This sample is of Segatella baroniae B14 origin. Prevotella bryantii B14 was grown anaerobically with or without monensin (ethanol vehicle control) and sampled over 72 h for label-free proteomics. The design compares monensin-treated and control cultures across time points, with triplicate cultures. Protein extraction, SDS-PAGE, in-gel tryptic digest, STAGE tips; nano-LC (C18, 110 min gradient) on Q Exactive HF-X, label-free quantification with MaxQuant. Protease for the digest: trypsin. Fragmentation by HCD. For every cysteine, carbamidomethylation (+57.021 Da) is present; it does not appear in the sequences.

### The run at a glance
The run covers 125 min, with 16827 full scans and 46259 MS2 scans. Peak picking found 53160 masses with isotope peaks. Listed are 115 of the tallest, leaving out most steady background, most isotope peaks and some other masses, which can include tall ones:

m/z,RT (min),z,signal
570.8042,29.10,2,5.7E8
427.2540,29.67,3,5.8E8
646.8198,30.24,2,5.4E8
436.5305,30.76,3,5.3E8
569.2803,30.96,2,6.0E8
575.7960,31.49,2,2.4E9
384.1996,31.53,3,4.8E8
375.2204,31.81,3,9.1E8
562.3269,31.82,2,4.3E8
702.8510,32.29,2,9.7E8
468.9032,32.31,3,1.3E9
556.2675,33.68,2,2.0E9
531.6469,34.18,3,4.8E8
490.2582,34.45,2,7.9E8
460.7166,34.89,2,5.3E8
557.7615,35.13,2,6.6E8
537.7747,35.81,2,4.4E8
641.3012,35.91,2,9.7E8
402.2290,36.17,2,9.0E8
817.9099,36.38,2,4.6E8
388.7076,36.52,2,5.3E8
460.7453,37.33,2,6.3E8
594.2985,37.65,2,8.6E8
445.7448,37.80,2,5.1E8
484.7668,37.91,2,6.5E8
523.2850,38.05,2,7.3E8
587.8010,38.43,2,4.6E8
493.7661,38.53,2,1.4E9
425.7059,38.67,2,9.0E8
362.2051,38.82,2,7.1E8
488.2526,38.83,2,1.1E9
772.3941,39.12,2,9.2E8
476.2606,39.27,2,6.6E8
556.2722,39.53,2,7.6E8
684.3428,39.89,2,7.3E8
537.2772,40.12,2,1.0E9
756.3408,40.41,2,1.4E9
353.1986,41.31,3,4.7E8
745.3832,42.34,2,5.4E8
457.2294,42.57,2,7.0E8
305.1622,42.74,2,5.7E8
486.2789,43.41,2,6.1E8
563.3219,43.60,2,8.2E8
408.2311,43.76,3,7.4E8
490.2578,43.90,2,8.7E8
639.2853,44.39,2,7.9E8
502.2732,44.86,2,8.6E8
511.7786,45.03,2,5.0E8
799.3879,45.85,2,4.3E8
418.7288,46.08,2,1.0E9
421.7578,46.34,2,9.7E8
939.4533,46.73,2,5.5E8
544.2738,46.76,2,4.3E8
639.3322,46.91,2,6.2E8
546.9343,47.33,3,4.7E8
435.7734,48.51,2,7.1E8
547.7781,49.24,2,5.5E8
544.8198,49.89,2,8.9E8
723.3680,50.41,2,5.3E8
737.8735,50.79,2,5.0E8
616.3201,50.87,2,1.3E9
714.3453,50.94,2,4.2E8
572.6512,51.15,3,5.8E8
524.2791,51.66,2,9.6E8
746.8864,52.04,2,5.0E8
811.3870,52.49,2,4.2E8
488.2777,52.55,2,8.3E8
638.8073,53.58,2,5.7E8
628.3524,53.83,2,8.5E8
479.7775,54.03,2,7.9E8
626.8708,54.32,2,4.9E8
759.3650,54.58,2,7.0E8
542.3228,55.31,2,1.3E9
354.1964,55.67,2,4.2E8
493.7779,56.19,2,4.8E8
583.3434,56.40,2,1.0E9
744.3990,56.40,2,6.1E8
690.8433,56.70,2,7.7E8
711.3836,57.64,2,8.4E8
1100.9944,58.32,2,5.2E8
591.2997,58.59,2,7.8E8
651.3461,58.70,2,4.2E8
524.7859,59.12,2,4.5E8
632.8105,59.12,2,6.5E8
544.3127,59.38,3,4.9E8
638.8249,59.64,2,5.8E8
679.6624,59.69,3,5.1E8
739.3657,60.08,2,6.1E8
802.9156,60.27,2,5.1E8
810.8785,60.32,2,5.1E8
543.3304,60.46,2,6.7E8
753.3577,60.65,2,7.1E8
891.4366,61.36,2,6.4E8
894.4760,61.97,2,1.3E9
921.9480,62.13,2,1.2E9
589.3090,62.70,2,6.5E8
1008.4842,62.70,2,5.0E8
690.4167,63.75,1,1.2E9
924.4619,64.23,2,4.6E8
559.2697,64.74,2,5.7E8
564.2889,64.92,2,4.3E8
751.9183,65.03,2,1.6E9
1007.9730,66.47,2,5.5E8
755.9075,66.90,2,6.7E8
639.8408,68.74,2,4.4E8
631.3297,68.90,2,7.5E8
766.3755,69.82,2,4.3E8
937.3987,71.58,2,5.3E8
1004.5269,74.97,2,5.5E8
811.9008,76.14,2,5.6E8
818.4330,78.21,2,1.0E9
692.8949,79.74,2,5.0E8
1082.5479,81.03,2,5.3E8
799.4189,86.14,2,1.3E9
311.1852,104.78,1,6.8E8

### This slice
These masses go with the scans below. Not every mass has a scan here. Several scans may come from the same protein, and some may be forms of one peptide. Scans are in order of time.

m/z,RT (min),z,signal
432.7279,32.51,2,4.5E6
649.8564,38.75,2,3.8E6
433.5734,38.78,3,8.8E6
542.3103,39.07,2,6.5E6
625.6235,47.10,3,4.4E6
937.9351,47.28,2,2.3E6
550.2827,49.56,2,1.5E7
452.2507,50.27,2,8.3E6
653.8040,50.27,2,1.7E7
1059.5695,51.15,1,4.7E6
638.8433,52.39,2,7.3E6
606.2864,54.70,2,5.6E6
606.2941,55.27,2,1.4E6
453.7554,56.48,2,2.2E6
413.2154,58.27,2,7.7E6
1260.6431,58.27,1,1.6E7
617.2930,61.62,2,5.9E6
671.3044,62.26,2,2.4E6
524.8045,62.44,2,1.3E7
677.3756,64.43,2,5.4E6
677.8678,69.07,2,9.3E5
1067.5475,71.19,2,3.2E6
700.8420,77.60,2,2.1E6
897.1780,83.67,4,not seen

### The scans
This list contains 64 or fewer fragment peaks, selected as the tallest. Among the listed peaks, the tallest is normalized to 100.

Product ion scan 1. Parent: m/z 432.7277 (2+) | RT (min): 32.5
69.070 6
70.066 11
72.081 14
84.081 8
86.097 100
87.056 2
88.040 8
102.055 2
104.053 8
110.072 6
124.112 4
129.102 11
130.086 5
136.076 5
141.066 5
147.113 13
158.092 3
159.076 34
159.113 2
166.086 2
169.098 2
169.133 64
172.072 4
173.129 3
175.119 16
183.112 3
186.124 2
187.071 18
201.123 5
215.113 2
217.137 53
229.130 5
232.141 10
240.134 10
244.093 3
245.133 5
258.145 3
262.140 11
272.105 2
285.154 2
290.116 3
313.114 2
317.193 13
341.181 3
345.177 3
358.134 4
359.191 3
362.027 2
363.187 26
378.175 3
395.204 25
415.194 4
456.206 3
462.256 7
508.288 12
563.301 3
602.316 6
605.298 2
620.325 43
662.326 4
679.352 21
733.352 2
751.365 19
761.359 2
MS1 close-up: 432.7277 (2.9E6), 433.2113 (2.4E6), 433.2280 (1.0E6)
Sequence: IMGTVTDK
Probability correct: 99%
Annotated peaks: 72.081 [immonium V]; 84.081 [immonium K-17]; 86.097 [immonium L/I]; 88.040 [immonium D]; 104.053 [immonium M]; 129.102 [y(1)-18]; 130.086 [y(1)-17]; 141.066 [internal GT-18]; 147.113 [y(1)]; 159.076 [internal GT]; 173.129 [internal TV-28]; 183.112 [internal TV-18]; 201.123 [internal TV]; 217.137 [a(2)]; 240.134 [internal GTV-18]; 245.133 [b(2)]; 258.145 [internal GTV]; 262.140 [y(2)]; 272.105 [internal MGT-18]; 290.116 [internal MGT]; 345.177 [y(3)-18]; 359.191 [internal GTVT]; 363.187 [y(3)]; 462.256 [y(4)]; 563.301 [y(5)]; 602.316 [y(6)-18]; 620.325 [y(6)]; 733.352 [y(7)-18]; 751.365 [y(7)]
Likely interfering peptide: DAGNIYGR, 2+, precursor 433.21. Ions: 175.119 [y(1)]; 187.071 [b(2)]; 232.141 [y(2)]; 244.093 [b(3)]; 358.134 [b(4)]; 395.204 [y(3)]; 508.288 [y(4)]; 679.352 [y(6)]

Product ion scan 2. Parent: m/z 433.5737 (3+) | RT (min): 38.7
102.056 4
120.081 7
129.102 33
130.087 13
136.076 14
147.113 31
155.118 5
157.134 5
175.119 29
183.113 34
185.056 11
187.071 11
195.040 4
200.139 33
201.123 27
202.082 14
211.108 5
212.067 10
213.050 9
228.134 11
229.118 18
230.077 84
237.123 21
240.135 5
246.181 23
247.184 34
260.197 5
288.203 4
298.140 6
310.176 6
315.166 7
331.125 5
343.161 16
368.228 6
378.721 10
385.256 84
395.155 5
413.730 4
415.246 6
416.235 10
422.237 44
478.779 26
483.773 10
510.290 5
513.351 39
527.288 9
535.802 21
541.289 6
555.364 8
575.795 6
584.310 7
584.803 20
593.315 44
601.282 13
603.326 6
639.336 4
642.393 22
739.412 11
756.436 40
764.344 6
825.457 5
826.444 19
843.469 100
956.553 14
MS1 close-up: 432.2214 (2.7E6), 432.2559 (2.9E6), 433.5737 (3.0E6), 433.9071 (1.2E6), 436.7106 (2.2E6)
Sequence: IDNLSNEKPLR
Probability correct: 99%
Annotated peaks: 102.056 [immonium E]; 175.119 [y(1)]; 200.139 [internal NL-28]; 201.123 [a(2)]; 202.082 [internal SN]; 211.108 [b(2)-18]; 228.134 [internal NL]; 229.118 [b(2)]; 230.077 [internal DN]; 288.203 [y(2)]; 315.166 [a(3)]; 331.125 [internal SNE]; 343.161 [b(3)]; 368.228 [y(3)-17]; 378.721 [y(6)^2]; 385.256 [y(3)]; 422.237 [y(7)^2]; 478.779 [y(8)^2]; 513.351 [y(4)]; 527.288 [y(9)-17^2]; 535.802 [y(9)^2]; 584.310 [y(10)-18^2]; 584.803 [y(10)-17^2]; 593.315 [y(10)^2]; 642.393 [y(5)]; 739.412 [y(6)-17]; 756.436 [y(6)]; 825.457 [y(7)-18]; 826.444 [y(7)-17]; 843.469 [y(7)]; 956.553 [y(8)]

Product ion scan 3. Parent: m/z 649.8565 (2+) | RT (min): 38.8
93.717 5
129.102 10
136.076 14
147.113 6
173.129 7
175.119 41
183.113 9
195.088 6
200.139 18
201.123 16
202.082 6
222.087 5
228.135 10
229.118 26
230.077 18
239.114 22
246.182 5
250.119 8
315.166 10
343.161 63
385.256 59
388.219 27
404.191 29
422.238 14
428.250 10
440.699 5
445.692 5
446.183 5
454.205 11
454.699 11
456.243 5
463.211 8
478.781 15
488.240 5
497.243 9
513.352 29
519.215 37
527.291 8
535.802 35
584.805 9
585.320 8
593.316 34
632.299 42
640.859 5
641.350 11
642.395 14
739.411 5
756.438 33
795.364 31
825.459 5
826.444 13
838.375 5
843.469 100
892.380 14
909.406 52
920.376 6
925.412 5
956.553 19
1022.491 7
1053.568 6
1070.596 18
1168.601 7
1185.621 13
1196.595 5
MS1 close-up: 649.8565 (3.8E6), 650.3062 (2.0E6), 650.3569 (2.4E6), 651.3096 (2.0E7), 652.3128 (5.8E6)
Same neutral mass as scan 2, in a different charge state and at about the same time. Recurring here: that scan's y(5), y(6), y(7), y(7)^2, y(8), y(8)^2, y(9)^2 and y(10)^2.
Sequence: IDNLSNEKPLR
Probability correct: 99%
Annotated peaks: 175.119 [y(1)]; 200.139 [internal NL-28]; 201.123 [a(2)]; 202.082 [internal SN]; 228.135 [internal NL]; 229.118 [b(2)]; 230.077 [internal DN]; 315.166 [a(3)]; 343.161 [b(3)]; 385.256 [y(3)]; 422.238 [y(7)^2]; 428.250 [a(4)]; 456.243 [b(4)]; 478.781 [y(8)^2]; 513.352 [y(4)]; 527.291 [y(9)-17^2]; 535.802 [y(9)^2]; 584.805 [y(10)-17^2]; 593.316 [y(10)^2]; 641.350 [precursor-17^2]; 642.395 [y(5)]; 739.411 [y(6)-17]; 756.438 [y(6)]; 825.459 [y(7)-18]; 826.444 [y(7)-17]; 843.469 [y(7)]; 956.553 [y(8)]; 1053.568 [y(9)-17]; 1070.596 [y(9)]; 1168.601 [y(10)-17]; 1185.621 [y(10)]
Likely interfering peptide: THKDNAGNSLNYIDNDR, 3+, precursor 649.64. Ions: 239.114 [b(2)]; 404.191 [y(3)]; 519.215 [y(4)]; 632.299 [y(5)]; 795.364 [y(6)]; 838.375 [b(8)]; 909.406 [y(7)]; 925.412 [b(9)]; 1022.491 [y(8)]

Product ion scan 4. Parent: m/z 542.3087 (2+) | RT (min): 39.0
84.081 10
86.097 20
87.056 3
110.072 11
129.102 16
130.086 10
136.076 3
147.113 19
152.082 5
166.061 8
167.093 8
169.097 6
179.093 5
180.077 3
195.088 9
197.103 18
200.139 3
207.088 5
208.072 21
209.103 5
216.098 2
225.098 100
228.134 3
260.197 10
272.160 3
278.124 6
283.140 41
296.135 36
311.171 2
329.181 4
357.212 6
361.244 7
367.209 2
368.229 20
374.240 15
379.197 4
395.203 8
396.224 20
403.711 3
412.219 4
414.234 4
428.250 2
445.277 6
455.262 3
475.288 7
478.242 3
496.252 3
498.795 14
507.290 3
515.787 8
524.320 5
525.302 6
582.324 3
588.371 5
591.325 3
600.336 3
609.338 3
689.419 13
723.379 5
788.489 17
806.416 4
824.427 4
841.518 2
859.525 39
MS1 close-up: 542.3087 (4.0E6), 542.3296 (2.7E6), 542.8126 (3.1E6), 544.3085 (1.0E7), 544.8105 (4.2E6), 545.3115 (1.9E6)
Sequence: SHAVTLNTLK
Probability correct: 99%
Annotated peaks: 84.081 [immonium K-17]; 86.097 [immonium L/I]; 87.056 [immonium N]; 110.072 [immonium H]; 129.102 [y(1)-18]; 130.086 [y(1)-17]; 147.113 [y(1)]; 197.103 [a(2)]; 200.139 [internal LN-28]; 207.088 [b(2)-18]; 209.103 [internal HA]; 216.098 [internal NT]; 225.098 [b(2)]; 228.134 [internal LN]; 260.197 [y(2)]; 272.160 [internal AVT]; 278.124 [b(3)-18]; 296.135 [b(3)]; 311.171 [internal TLN-18]; 329.181 [internal TLN]; 361.244 [y(3)]; 367.209 [a(4)]; 395.203 [b(4)]; 403.711 [b(8)-18^2]; 428.250 [internal VTLN]; 475.288 [y(4)]; 478.242 [b(5)-18]; 496.252 [b(5)]; 498.795 [y(9)^2]; 588.371 [y(5)]; 591.325 [b(6)-18]; 609.338 [b(6)]; 689.419 [y(6)]; 723.379 [b(7)]; 788.489 [y(7)]; 806.416 [b(8)-18]; 824.427 [b(8)]; 841.518 [y(8)-18]; 859.525 [y(8)]

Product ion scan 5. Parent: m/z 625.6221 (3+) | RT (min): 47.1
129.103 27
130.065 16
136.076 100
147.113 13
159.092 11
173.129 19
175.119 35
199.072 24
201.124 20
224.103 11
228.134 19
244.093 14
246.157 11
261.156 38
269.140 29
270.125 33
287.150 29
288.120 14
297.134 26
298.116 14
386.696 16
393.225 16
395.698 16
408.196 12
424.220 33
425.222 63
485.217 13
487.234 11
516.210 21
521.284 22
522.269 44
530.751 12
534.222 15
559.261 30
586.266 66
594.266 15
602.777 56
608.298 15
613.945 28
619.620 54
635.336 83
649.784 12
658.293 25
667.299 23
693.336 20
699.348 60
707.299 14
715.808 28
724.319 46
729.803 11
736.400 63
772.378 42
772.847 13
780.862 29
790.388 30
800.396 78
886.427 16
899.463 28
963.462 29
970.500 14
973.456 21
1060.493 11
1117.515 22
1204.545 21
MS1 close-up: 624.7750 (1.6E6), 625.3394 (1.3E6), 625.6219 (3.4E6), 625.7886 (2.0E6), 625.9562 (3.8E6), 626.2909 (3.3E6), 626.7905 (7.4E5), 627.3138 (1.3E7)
Sequence: QWLNESGSSNHNQFAR
Probability correct: 99%
Annotated peaks: 159.092 [immonium W]; 175.119 [y(1)]; 228.134 [internal LN]; 244.093 [internal NE]; 246.157 [y(2)]; 287.150 [a(2)]; 297.134 [b(2)-18]; 298.116 [b(2)-17]; 386.696 [y(6)^2]; 393.225 [y(3)]; 487.234 [y(8)^2]; 521.284 [y(4)]; 530.751 [y(9)^2]; 559.261 [y(10)^2]; 594.266 [y(11)-17^2]; 602.777 [y(11)^2]; 619.620 [precursor-18^3]; 658.293 [y(12)-18^2]; 667.299 [y(12)^2]; 715.808 [y(13)-17^2]; 724.319 [y(13)^2]; 772.378 [y(6)]; 780.862 [y(14)^2]; 886.427 [y(7)]; 973.456 [y(8)]; 1060.493 [y(9)]; 1117.515 [y(10)]; 1204.545 [y(11)]

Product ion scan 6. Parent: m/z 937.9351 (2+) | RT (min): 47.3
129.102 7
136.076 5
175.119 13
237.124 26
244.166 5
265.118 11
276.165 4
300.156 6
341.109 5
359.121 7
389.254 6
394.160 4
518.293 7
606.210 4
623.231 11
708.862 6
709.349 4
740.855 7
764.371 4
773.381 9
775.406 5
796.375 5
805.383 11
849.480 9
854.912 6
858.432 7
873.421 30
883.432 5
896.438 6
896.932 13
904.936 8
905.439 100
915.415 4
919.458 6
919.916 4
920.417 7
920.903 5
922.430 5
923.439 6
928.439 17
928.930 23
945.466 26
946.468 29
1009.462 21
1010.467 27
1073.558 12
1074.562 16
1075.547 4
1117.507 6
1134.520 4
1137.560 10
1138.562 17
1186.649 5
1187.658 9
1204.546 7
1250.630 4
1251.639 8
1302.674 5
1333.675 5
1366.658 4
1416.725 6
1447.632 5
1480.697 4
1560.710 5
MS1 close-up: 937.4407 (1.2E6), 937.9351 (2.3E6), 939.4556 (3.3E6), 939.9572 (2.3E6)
The same neutral mass as scan 5, in a different charge state and at about the same time. Shared peaks include scan 5's y(1), y(10) and y(11).
Sequence: QWLNESGSSNHNQFAR
Probability correct: 90%
Annotated peaks: 175.119 [y(1)]; 928.930 [precursor-18^2]; 1117.507 [y(10)]; 1204.546 [y(11)]; 1447.632 [y(13)]; 1560.710 [y(14)]
Likely interfering peptide: TYENDLKSM[Oxidation]QEELTR, 2+, precursor 936.94. Ions: 265.118 [b(2)]; 276.165 [y(2)]; 389.254 [y(3)]; 394.160 [b(3)]; 518.293 [y(4)]; 623.231 [b(5)]; 922.430 [y(7)]; 1009.462 [y(8)]; 1137.560 [y(9)]

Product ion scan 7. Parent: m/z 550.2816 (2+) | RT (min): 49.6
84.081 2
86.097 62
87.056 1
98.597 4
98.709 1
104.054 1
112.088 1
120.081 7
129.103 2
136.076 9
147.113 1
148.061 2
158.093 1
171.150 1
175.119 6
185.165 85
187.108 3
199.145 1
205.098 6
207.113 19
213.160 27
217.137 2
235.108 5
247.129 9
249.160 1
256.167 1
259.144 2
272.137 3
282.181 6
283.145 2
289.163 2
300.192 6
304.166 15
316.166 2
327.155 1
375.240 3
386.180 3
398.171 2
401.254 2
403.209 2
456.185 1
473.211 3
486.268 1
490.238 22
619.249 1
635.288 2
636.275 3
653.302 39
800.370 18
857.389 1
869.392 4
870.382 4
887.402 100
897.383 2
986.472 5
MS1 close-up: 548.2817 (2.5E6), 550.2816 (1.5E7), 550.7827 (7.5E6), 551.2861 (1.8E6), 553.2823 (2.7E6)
Sequence: LVSFYSNNR
Probability correct: 99%
Annotated peaks: 86.097 [immonium L/I]; 87.056 [immonium N]; 112.088 [immonium R-17]; 120.081 [immonium F]; 136.076 [immonium Y]; 158.093 [y(1)-17]; 175.119 [y(1)]; 185.165 [a(2)]; 187.108 [internal VS]; 207.113 [internal SF-28]; 213.160 [b(2)]; 235.108 [internal SF]; 272.137 [y(2)-17]; 282.181 [b(3)-18]; 289.163 [y(2)]; 300.192 [b(3)]; 327.155 [y(5)^2]; 386.180 [y(3)-17]; 398.171 [internal SFY]; 403.209 [y(3)]; 473.211 [y(4)-17]; 490.238 [y(4)]; 635.288 [y(5)-18]; 636.275 [y(5)-17]; 653.302 [y(5)]; 800.370 [y(6)]; 869.392 [y(7)-18]; 870.382 [y(7)-17]; 887.402 [y(7)]; 986.472 [y(8)]

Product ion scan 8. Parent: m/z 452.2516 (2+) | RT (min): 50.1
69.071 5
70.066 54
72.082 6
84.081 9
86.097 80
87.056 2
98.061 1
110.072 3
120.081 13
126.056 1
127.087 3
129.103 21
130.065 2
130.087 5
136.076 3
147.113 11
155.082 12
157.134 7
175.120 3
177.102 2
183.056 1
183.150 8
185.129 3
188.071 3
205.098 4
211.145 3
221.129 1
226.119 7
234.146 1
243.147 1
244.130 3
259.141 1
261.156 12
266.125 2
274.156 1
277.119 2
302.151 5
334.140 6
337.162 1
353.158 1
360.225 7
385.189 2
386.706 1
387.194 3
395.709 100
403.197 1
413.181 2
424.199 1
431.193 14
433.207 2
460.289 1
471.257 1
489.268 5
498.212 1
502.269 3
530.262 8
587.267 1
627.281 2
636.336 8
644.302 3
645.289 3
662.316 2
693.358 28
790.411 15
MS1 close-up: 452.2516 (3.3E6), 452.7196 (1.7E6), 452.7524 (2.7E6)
Sequence: IPGFEVNK
Probability correct: 99%
Annotated peaks: 70.066 [immonium P]; 72.082 [immonium V]; 84.081 [immonium K-17]; 86.097 [immonium L/I]; 87.056 [immonium N]; 120.081 [immonium F]; 127.087 [internal PG-28]; 129.103 [y(1)-18]; 130.087 [y(1)-17]; 147.113 [y(1)]; 155.082 [internal PG]; 177.102 [internal GF-28]; 183.150 [a(2)]; 205.098 [internal GF]; 211.145 [b(2)]; 243.147 [y(2)-18]; 244.130 [y(2)-17]; 261.156 [y(2)]; 277.119 [internal FE]; 302.151 [internal PGF]; 334.140 [internal GFE]; 360.225 [y(3)]; 386.706 [y(7)-18^2]; 387.194 [y(7)-17^2]; 395.709 [y(7)^2]; 431.193 [internal PGFE]; 433.207 [internal GFEV]; 471.257 [y(4)-18]; 489.268 [y(4)]; 530.262 [internal PGFEV]; 636.336 [y(5)]; 644.302 [internal PGFEVN]; 693.358 [y(6)]; 790.411 [y(7)]

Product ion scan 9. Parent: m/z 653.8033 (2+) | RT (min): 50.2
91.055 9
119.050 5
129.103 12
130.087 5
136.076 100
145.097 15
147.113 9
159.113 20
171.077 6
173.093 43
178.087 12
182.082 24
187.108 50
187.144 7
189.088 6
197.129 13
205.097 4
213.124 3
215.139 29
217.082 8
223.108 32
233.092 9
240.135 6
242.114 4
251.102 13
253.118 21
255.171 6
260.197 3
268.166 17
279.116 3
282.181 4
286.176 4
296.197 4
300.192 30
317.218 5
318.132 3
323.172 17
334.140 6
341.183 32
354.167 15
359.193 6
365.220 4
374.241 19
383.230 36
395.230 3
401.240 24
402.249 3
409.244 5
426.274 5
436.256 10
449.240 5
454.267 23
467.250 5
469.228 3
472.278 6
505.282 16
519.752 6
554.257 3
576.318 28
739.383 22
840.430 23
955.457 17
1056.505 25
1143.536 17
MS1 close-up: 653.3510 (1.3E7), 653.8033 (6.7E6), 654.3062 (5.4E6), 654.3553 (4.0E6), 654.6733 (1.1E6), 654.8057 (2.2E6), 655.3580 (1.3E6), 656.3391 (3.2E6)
Sequence: YSTDTYAMGGIK
Probability correct: 99%
Annotated peaks: 129.103 [y(1)-18]; 130.087 [y(1)-17]; 136.076 [immonium Y]; 147.113 [y(1)]; 171.077 [internal ST-18]; 189.088 [internal ST]; 217.082 [internal TD]; 223.108 [a(2)]; 233.092 [b(2)-18]; 251.102 [b(2)]; 260.197 [y(2)]; 300.192 [y(3)-17]; 317.218 [y(3)]; 318.132 [internal TDT]; 334.140 [b(3)-18]; 374.241 [y(4)]; 469.228 [y(9)-18^2]; 505.282 [y(5)]; 519.752 [y(10)-18^2]; 576.318 [y(6)]; 739.383 [y(7)]; 840.430 [y(8)]; 955.457 [y(9)]; 1056.505 [y(10)]; 1143.536 [y(11)]

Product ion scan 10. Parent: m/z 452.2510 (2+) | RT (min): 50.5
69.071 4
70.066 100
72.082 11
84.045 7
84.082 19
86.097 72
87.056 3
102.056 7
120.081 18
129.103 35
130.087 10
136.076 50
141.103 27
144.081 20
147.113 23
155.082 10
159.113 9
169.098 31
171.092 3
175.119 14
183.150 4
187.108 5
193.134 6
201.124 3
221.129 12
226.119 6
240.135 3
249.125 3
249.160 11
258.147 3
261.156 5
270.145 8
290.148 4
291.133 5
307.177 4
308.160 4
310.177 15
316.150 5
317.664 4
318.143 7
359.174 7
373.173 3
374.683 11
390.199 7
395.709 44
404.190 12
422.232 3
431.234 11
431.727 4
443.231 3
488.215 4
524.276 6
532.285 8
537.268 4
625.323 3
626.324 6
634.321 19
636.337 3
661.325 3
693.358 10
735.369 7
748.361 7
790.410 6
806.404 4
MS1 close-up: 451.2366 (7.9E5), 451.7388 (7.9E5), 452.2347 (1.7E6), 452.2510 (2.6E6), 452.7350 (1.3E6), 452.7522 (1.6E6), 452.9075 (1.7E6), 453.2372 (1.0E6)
Same precursor as scan 8 and at about the same time. The peaks in common include that scan's y(1), y(2), y(5), y(6), y(7) and y(7)^2.
Sequence: IPGFEVNK
Probability correct: 95%
Annotated peaks: 70.066 [immonium P]; 72.082 [immonium V]; 84.045 [immonium E-18]; 84.082 [immonium K-17]; 86.097 [immonium L/I]; 87.056 [immonium N]; 102.056 [immonium E]; 120.081 [immonium F]; 129.103 [y(1)-18]; 130.087 [y(1)-17]; 147.113 [y(1)]; 155.082 [internal PG]; 183.150 [a(2)]; 193.134 [b(2)-18]; 261.156 [y(2)]; 395.709 [y(7)^2]; 636.337 [y(5)]; 693.358 [y(6)]; 790.410 [y(7)]

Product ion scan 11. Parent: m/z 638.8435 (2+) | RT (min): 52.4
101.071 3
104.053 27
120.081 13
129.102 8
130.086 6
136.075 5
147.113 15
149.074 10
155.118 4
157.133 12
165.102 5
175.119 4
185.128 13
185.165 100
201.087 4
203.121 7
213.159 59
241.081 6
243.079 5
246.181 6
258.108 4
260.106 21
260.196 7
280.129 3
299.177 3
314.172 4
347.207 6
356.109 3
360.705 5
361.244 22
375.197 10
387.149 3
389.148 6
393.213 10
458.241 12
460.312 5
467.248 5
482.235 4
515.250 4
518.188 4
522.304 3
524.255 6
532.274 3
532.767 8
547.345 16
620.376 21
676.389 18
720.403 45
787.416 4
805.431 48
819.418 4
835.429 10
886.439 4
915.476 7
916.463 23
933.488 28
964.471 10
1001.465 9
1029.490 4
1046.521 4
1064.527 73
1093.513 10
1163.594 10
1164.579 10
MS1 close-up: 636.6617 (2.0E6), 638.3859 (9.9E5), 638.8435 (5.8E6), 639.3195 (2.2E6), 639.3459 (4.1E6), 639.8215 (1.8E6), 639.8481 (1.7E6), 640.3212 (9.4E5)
Sequence: IVMQEESVTLK
Probability correct: 99%
Annotated peaks: 101.071 [immonium Q]; 104.053 [immonium M]; 129.102 [y(1)-18]; 130.086 [y(1)-17]; 147.113 [y(1)]; 185.165 [a(2)]; 213.159 [b(2)]; 258.108 [internal QE]; 260.106 [internal MQ]; 260.196 [y(2)]; 361.244 [y(3)]; 387.149 [internal QEE]; 389.148 [internal MQE]; 458.241 [y(8)-18^2]; 460.312 [y(4)]; 467.248 [y(8)^2]; 518.188 [internal MQEE]; 524.255 [y(9)-17^2]; 532.767 [y(9)^2]; 547.345 [y(5)]; 676.389 [y(6)]; 787.416 [y(7)-18]; 805.431 [y(7)]; 915.476 [y(8)-18]; 933.488 [y(8)]; 1046.521 [y(9)-18]; 1064.527 [y(9)]; 1163.594 [y(10)]
Likely interfering peptide: LAEEDPTFTVR, 2+, precursor 639.33. Ions: 175.119 [y(1)]; 185.128 [b(2)]; 314.172 [b(3)]; 522.304 [y(4)]; 720.403 [y(6)]; 835.429 [y(7)]; 964.471 [y(8)]; 1093.513 [y(9)]

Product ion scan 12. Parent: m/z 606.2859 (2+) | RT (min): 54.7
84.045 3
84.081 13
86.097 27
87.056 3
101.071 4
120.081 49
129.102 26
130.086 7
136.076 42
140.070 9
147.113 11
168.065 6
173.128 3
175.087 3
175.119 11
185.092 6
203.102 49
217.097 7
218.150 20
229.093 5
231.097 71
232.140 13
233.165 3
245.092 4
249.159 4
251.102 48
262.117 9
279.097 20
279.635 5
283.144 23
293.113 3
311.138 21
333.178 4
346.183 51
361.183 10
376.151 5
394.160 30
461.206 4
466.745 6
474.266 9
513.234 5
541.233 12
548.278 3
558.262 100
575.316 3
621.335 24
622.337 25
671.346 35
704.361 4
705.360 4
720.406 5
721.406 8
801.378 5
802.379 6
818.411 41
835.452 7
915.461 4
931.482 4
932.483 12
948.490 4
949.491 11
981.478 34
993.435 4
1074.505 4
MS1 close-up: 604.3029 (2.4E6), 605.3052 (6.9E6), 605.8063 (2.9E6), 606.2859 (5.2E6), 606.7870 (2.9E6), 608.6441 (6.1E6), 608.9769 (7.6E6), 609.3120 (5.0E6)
Sequence: TEYFLPDGNR
Probability correct: 99%
Annotated peaks: 84.045 [immonium E-18]; 86.097 [immonium L/I]; 87.056 [immonium N]; 120.081 [immonium F]; 136.076 [immonium Y]; 175.119 [y(1)]; 203.102 [a(2)]; 231.097 [b(2)]; 279.635 [y(5)^2]; 283.144 [internal YF-28]; 293.113 [internal EY]; 311.138 [internal YF]; 346.183 [y(3)]; 376.151 [b(3)-18]; 394.160 [b(3)]; 461.206 [y(4)]; 513.234 [a(4)]; 541.233 [b(4)]; 558.262 [y(5)]; 671.346 [y(6)]; 818.411 [y(7)]; 981.478 [y(8)]

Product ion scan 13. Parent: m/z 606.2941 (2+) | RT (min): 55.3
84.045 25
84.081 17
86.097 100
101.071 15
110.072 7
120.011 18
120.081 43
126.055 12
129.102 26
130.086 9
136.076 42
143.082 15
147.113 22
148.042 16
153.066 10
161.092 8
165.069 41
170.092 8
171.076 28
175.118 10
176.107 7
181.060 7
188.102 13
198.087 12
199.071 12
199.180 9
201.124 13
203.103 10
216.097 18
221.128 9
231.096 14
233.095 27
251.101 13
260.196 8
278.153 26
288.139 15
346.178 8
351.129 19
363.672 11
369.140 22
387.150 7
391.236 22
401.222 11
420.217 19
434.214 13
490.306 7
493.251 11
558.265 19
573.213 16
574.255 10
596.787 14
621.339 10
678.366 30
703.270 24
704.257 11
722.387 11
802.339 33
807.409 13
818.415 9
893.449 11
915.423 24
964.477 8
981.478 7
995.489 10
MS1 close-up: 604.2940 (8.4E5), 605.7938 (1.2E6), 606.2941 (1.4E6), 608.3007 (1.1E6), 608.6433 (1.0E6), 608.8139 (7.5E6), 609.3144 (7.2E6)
The same precursor as scan 12. Shared peaks include that scan's b(2), y(1), y(3), y(5), y(7) and y(8).
Sequence: TEYFLPDGNR
Probability correct: 90%
Annotated peaks: 84.045 [immonium E-18]; 86.097 [immonium L/I]; 120.081 [immonium F]; 136.076 [immonium Y]; 175.118 [y(1)]; 203.103 [a(2)]; 231.096 [b(2)]; 346.178 [y(3)]; 558.265 [y(5)]; 818.415 [y(7)]; 981.478 [y(8)]

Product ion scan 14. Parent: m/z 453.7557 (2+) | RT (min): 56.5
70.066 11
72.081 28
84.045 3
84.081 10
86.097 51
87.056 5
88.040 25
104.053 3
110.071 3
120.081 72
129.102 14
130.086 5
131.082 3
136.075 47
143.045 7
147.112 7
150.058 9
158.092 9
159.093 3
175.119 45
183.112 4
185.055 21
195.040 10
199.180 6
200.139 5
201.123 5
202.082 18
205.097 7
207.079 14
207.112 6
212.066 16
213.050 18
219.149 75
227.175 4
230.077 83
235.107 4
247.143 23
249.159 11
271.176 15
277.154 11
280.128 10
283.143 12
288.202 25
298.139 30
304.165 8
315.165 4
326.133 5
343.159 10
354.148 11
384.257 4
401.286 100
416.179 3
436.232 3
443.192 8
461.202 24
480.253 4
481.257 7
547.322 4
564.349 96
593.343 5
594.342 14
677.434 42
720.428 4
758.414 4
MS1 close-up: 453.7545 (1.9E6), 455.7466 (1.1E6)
Sequence: DNLYIIR
Probability correct: 99%
Annotated peaks: 86.097 [immonium L/I]; 87.056 [immonium N]; 88.040 [a(1)]; 136.075 [immonium Y]; 158.092 [y(1)-17]; 175.119 [y(1)]; 199.180 [internal II-28]; 202.082 [a(2)]; 212.066 [b(2)-18]; 213.050 [b(2)-17]; 227.175 [internal II]; 230.077 [b(2)]; 249.159 [internal LY-28]; 271.176 [y(2)-17]; 277.154 [internal LY]; 288.202 [y(2)]; 315.165 [a(3)]; 326.133 [b(3)-17]; 343.159 [b(3)]; 384.257 [y(3)-17]; 401.286 [y(3)]; 547.322 [y(4)-17]; 564.349 [y(4)]; 677.434 [y(5)]

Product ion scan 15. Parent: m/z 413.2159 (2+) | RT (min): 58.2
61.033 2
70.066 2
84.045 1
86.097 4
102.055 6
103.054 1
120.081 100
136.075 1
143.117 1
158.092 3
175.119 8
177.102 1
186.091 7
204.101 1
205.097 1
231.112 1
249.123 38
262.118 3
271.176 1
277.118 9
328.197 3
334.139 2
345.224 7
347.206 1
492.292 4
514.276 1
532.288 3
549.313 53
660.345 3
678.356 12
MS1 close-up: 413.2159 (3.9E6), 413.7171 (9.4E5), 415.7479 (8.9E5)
Sequence: FEGFGLR
Probability correct: 99%
Annotated peaks: 84.045 [immonium E-18]; 86.097 [immonium L/I]; 102.055 [immonium E]; 120.081 [immonium F]; 158.092 [y(1)-17]; 175.119 [y(1)]; 177.102 [internal GF-28]; 205.097 [internal GF]; 249.123 [a(2)]; 262.118 [internal GFG]; 271.176 [y(2)-17]; 277.118 [b(2)]; 328.197 [y(3)-17]; 334.139 [b(3)]; 345.224 [y(3)]; 492.292 [y(4)]; 532.288 [y(5)-17]; 549.313 [y(5)]; 660.345 [y(6)-18]; 678.356 [y(6)]

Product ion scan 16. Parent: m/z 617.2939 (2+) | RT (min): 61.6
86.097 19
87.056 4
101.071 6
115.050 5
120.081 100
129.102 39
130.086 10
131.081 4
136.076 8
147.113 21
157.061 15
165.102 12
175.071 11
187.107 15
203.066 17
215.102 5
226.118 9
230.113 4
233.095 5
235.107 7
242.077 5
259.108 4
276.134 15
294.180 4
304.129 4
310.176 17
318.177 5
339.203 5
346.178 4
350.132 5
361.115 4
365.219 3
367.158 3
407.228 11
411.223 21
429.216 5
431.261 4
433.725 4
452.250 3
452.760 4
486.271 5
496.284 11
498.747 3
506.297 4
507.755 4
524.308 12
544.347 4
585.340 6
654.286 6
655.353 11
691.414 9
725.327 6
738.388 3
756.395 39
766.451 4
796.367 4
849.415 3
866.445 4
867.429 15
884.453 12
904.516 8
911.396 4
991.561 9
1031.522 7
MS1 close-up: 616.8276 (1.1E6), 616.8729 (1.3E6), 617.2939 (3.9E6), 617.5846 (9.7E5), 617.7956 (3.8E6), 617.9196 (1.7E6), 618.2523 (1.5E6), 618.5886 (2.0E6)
Sequence: SDFQTMLTYK
Probability correct: 99%
Annotated peaks: 86.097 [immonium L/I]; 101.071 [immonium Q]; 120.081 [immonium F]; 129.102 [y(1)-18]; 130.086 [y(1)-17]; 136.076 [immonium Y]; 147.113 [y(1)]; 175.071 [a(2)]; 203.066 [b(2)]; 230.113 [internal QT]; 233.095 [internal TM]; 276.134 [internal FQ]; 310.176 [y(2)]; 346.178 [internal TML]; 350.132 [b(3)]; 411.223 [y(3)]; 433.725 [y(7)-18^2]; 506.297 [y(4)-18]; 507.755 [y(8)-17^2]; 524.308 [y(4)]; 655.353 [y(5)]; 738.388 [y(6)-18]; 756.395 [y(6)]; 866.445 [y(7)-18]; 867.429 [y(7)-17]; 884.453 [y(7)]; 1031.522 [y(8)]

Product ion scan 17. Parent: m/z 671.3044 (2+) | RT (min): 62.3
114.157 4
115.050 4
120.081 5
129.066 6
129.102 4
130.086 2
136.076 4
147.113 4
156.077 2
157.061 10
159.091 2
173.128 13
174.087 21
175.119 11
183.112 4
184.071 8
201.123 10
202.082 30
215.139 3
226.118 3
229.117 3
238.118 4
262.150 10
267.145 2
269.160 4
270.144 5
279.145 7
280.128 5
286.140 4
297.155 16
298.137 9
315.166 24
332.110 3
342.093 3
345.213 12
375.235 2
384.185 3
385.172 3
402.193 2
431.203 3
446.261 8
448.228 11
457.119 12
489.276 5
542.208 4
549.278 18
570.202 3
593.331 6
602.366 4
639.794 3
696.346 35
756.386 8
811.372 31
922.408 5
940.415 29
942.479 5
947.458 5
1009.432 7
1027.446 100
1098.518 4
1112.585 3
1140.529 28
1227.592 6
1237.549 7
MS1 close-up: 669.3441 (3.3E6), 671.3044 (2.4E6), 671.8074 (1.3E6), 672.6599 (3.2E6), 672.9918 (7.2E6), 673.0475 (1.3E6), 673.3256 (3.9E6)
Sequence: NSLSEDFTWSR
Probability correct: 99%
Annotated peaks: 120.081 [immonium F]; 159.091 [immonium W]; 173.128 [internal SL-28]; 174.087 [a(2)]; 175.119 [y(1)]; 183.112 [internal SL-18]; 184.071 [b(2)-18]; 201.123 [internal SL]; 202.082 [b(2)]; 262.150 [y(2)]; 297.155 [b(3)-18]; 298.137 [b(3)-17]; 315.166 [b(3)]; 332.110 [internal SED]; 384.185 [b(4)-18]; 385.172 [b(4)-17]; 431.203 [y(3)-17]; 448.228 [y(3)]; 549.278 [y(4)]; 696.346 [y(5)]; 811.372 [y(6)]; 922.408 [y(7)-18]; 940.415 [y(7)]; 1009.432 [y(8)-18]; 1027.446 [y(8)]; 1140.529 [y(9)]

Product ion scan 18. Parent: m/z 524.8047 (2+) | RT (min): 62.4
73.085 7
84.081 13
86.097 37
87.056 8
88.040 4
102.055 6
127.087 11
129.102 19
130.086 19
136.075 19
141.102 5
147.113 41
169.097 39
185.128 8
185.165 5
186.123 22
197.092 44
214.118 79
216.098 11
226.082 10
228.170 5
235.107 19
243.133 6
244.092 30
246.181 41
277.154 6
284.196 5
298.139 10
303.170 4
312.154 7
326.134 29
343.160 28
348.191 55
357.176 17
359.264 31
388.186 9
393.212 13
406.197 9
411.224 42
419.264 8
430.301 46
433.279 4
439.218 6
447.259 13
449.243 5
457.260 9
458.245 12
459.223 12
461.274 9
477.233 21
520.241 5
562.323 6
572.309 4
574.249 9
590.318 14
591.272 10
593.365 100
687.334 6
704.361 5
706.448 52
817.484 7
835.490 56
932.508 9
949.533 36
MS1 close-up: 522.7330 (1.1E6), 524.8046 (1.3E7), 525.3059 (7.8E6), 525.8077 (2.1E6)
Sequence: VNELYALVK
Probability correct: 99%
Annotated peaks: 84.081 [immonium K-17]; 86.097 [immonium L/I]; 87.056 [immonium N]; 102.055 [immonium E]; 129.102 [y(1)-18]; 130.086 [y(1)-17]; 136.075 [immonium Y]; 147.113 [y(1)]; 185.128 [internal AL]; 186.123 [a(2)]; 197.092 [b(2)-17]; 214.118 [b(2)]; 216.098 [internal NE-28]; 226.082 [internal NE-18]; 228.170 [y(2)-18]; 235.107 [internal YA]; 243.133 [internal EL]; 244.092 [internal NE]; 246.181 [y(2)]; 277.154 [internal LY]; 284.196 [internal ALV]; 326.134 [b(3)-17]; 343.160 [b(3)]; 348.191 [internal LYA]; 357.176 [internal NEL]; 359.264 [y(3)]; 388.186 [internal ELY-18]; 406.197 [internal ELY]; 430.301 [y(4)]; 439.218 [b(4)-17]; 447.259 [internal YALV]; 461.274 [internal LYAL]; 477.233 [internal ELYA]; 520.241 [internal NELY]; 593.365 [y(5)]; 706.448 [y(6)]; 817.484 [y(7)-18]; 835.490 [y(7)]; 932.508 [y(8)-17]; 949.533 [y(8)]

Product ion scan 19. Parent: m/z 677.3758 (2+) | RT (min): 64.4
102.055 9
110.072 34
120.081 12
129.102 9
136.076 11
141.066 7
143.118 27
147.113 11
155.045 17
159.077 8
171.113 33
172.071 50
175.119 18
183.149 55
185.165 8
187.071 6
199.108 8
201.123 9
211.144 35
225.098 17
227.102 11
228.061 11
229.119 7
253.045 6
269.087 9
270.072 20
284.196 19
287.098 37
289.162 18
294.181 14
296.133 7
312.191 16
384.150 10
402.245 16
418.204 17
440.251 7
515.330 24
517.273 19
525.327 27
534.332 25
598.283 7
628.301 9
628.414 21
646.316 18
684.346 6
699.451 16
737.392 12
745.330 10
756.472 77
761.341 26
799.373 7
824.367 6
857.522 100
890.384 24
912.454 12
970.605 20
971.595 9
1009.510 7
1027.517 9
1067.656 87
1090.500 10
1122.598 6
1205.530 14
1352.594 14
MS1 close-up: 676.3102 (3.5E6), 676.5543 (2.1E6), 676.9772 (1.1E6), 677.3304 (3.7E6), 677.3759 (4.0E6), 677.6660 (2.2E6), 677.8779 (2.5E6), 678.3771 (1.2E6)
Sequence: NGDPLTGAIIQVR
Probability correct: 99%
Annotated peaks: 141.066 [internal TG-18]; 155.045 [b(2)-17]; 159.077 [internal TG]; 172.071 [b(2)]; 175.119 [y(1)]; 183.149 [internal PL-28]; 211.144 [internal PL]; 269.087 [b(3)-18]; 270.072 [b(3)-17]; 287.098 [b(3)]; 294.181 [internal PLT-18]; 312.191 [internal PLT]; 384.150 [b(4)]; 402.245 [y(3)]; 440.251 [internal PLTGA]; 515.330 [y(4)]; 525.327 [y(10)-18^2]; 534.332 [y(10)^2]; 598.283 [b(6)]; 628.414 [y(5)]; 699.451 [y(6)]; 756.472 [y(7)]; 857.522 [y(8)]; 970.605 [y(9)]; 1067.656 [y(10)]
Likely interfering peptide: VALVASHFDSIEDEVENR, 3+, precursor 677.33. Ions: 171.113 [b(2)]; 284.196 [b(3)]; 289.162 [y(2)]; 418.204 [y(3)]; 517.273 [y(4)]; 646.316 [y(5)]; 761.341 [y(6)]; 890.384 [y(7)]; 1027.517 [b(10)]; 1090.500 [y(9)]; 1205.530 [y(10)]; 1352.594 [y(11)]

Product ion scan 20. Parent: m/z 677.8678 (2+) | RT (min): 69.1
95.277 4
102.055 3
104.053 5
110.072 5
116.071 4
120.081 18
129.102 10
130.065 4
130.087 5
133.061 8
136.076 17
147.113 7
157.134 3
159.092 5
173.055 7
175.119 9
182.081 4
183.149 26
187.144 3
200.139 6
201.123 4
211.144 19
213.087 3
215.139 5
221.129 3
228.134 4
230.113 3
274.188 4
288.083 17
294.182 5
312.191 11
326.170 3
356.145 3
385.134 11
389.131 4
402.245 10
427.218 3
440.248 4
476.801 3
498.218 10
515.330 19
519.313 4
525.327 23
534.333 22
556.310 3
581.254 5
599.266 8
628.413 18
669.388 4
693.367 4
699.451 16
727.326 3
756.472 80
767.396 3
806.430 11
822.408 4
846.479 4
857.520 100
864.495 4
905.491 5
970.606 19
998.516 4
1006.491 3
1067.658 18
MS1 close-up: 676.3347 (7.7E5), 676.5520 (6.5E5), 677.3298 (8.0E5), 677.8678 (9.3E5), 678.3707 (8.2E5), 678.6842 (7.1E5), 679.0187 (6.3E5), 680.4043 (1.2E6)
Compared with scan 19, this peptide measures about 0.98 Da heavier. Shared peaks include that scan's y(4), y(5), y(6), y(7), y(8), y(9), y(10) and y(10)^2. Moved by the same mass: scan 19's b(2) to 173.055, b(3) to 288.083, b(4) to 385.134, b(6) to 599.266.
Sequence: N[Deamidated]GDPLTGAIIQVR
Probability correct: 99%
Annotated peaks: 173.055 [b(2)]; 175.119 [y(1)]; 183.149 [internal PL-28]; 187.144 [internal LT-28]; 200.139 [internal QV-28]; 211.144 [internal PL]; 213.087 [internal DP]; 215.139 [internal LT]; 228.134 [internal QV]; 230.113 [internal TGA]; 274.188 [y(2)]; 288.083 [b(3)]; 294.182 [internal PLT-18]; 312.191 [internal PLT]; 326.170 [internal DPL]; 385.134 [b(4)]; 402.245 [y(3)]; 427.218 [internal DPLT]; 440.248 [internal PLTGA]; 476.801 [y(9)-18^2]; 498.218 [b(5)]; 515.330 [y(4)]; 525.327 [y(10)-18^2]; 534.333 [y(10)^2]; 581.254 [b(6)-18]; 599.266 [b(6)]; 628.413 [y(5)]; 699.451 [y(6)]; 727.326 [b(8)]; 756.472 [y(7)]; 857.520 [y(8)]; 970.606 [y(9)]; 1067.658 [y(10)]

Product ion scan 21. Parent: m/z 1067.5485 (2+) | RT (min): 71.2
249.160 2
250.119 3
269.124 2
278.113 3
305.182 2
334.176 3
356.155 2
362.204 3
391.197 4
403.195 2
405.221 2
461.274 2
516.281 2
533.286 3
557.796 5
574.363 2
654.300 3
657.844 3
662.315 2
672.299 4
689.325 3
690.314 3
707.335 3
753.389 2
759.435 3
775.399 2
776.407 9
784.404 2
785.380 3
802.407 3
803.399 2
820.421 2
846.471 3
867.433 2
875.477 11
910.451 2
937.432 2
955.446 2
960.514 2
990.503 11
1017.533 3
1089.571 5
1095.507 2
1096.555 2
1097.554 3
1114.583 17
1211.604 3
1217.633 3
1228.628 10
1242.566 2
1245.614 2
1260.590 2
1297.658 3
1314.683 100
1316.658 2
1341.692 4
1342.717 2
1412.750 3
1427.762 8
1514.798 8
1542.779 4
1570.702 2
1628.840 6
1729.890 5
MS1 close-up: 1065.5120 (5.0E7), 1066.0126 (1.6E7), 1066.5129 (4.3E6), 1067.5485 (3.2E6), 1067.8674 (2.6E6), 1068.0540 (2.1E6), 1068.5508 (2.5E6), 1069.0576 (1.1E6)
Sequence: YGIATNSLPQVDVGSVQVMR
Probability correct: 99%
Annotated peaks: 334.176 [b(3)]; 533.286 [y(4)]; 657.844 [y(12)^2]; 689.325 [b(7)-18]; 690.314 [b(7)-17]; 707.335 [b(7)]; 776.407 [y(7)]; 802.407 [b(8)-18]; 803.399 [b(8)-17]; 820.421 [b(8)]; 875.477 [y(8)]; 990.503 [y(9)]; 1089.571 [y(10)]; 1217.633 [y(11)]; 1297.658 [y(12)-17]; 1314.683 [y(12)]; 1427.762 [y(13)]; 1514.798 [y(14)]; 1628.840 [y(15)]

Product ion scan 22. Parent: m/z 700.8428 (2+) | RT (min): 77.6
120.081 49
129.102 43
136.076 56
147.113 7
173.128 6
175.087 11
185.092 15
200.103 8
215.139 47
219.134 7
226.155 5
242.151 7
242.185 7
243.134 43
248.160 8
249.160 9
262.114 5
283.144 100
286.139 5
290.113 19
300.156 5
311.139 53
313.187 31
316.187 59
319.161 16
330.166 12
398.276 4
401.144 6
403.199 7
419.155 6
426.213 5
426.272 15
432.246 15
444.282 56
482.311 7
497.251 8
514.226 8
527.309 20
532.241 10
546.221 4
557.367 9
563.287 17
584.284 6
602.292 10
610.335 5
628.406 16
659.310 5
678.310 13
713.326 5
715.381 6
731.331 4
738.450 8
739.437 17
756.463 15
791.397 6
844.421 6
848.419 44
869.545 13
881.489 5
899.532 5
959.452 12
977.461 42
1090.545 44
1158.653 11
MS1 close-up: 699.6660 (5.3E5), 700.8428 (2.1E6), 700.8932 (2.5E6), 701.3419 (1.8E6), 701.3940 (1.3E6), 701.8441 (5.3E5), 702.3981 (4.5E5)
Sequence: FYIEGLDMLGDK
Probability correct: 99%
Annotated peaks: 120.081 [immonium F]; 129.102 [y(1)-18]; 136.076 [immonium Y]; 147.113 [y(1)]; 215.139 [internal IE-28]; 243.134 [internal IE]; 283.144 [a(2)]; 286.139 [internal GLD]; 300.156 [internal IEG]; 311.139 [b(2)]; 319.161 [y(3)]; 432.246 [y(4)]; 563.287 [y(5)]; 678.310 [y(6)]; 791.397 [y(7)]; 848.419 [y(8)]; 959.452 [y(9)-18]; 977.461 [y(9)]; 1090.545 [y(10)]

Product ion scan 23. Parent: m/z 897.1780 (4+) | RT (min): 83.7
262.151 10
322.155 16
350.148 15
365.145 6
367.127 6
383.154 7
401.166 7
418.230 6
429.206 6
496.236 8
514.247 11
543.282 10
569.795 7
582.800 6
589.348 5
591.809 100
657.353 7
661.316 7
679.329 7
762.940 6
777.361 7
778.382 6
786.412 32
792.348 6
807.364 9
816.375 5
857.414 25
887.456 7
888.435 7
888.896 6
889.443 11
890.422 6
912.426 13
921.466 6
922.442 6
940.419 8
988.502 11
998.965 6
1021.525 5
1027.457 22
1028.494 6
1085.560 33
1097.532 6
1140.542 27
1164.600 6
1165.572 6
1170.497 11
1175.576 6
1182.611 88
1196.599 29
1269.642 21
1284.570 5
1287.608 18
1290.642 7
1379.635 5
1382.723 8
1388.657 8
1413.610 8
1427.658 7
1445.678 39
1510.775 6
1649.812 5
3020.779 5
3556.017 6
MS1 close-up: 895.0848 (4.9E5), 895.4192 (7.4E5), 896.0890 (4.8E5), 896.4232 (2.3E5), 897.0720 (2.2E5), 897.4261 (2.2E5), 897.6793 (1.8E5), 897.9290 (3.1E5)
Sequence: ETTSLFNFDDLESQGDYIQLSPPTTPNLAESR
Probability correct: 90%
Annotated peaks: 262.151 [y(2)]; 401.166 [b(4)-18]; 514.247 [b(5)-18]; 543.282 [y(10)^2]; 582.800 [y(11)-18^2]; 591.809 [y(11)^2]; 661.316 [b(6)-18]; 679.329 [b(6)]; 786.412 [y(7)]; 887.456 [y(8)]; 988.502 [y(9)]; 1085.560 [y(10)]; 1164.600 [y(11)-18]; 1165.572 [y(11)-17]; 1170.497 [b(10)]; 1182.611 [y(11)]; 1269.642 [y(12)]; 1382.723 [y(13)]; 1388.657 [y(25)-17^2]; 1445.678 [y(26)-17^2]; 1510.775 [y(14)]

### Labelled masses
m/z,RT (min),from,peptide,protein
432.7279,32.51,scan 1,IMGTVTDK,TonB-dependent receptor domain protein (D8E0I0)
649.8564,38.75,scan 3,IDNLSNEKPLR,TonB-dependent receptor domain protein (D8E0I0)
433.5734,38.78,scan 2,IDNLSNEKPLR,TonB-dependent receptor domain protein (D8E0I0)
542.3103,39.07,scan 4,SHAVTLNTLK,TonB-dependent receptor domain protein (D8E0I0)
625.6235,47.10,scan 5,QWLNESGSSNHNQFAR,TonB-dependent receptor domain protein (D8E0I0)
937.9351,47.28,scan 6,QWLNESGSSNHNQFAR,TonB-dependent receptor domain protein (D8E0I0)
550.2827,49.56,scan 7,LVSFYSNNR,TonB-dependent receptor domain protein (D8E0I0)
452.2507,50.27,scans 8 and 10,IPGFEVNK,TonB-dependent receptor domain protein (D8E0I0)
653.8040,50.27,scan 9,YSTDTYAMGGIK,TonB-dependent receptor domain protein (D8E0I0)
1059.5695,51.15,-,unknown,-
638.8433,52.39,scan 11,IVMQEESVTLK,TonB-dependent receptor domain protein (D8E0I0)
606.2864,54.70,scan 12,TEYFLPDGNR,TonB-dependent receptor domain protein (D8E0I0)
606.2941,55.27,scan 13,TEYFLPDGNR,TonB-dependent receptor domain protein (D8E0I0)
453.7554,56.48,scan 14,DNLYIIR,TonB-dependent receptor domain protein (D8E0I0)
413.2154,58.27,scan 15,FEGFGLR,TonB-dependent receptor domain protein (D8E0I0)
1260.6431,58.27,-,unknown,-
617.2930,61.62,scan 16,SDFQTMLTYK,TonB-dependent receptor domain protein (D8E0I0)
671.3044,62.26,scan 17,NSLSEDFTWSR,TonB-dependent receptor domain protein (D8E0I0)
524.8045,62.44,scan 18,VNELYALVK,TonB-dependent receptor domain protein (D8E0I0)
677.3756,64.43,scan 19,NGDPLTGAIIQVR,TonB-dependent receptor domain protein (D8E0I0)
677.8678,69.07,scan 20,N[Deamidated]GDPLTGAIIQVR,TonB-dependent receptor domain protein (D8E0I0)
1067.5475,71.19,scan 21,YGIATNSLPQVDVGSVQVMR,TonB-dependent receptor domain protein (D8E0I0)
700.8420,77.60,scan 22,FYIEGLDMLGDK,TonB-dependent receptor domain protein (D8E0I0)
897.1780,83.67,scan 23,ETTSLFNFDDLESQGDYIQLSPPTTPNLAESR,TonB-dependent receptor domain protein (D8E0I0)

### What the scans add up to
- Scans 1, 2, 3, 4, 5, 6, 7, 8, 9, 10, 11, 12, 13, 14, 15, 16, 17, 18, 19, 20, 21, 22 and 23: 18 peptides of TonB-dependent receptor domain protein (PBR_0805, D8E0I0, Segatella baroniae). These scans cover residues 23-43, 84-105, 143-150, 165-196, 246-252, 255-264, 275-306, 312-321, 348-357, 369-377, 389-415, 423-429, 435-443 and 465-476 of its 849 residues.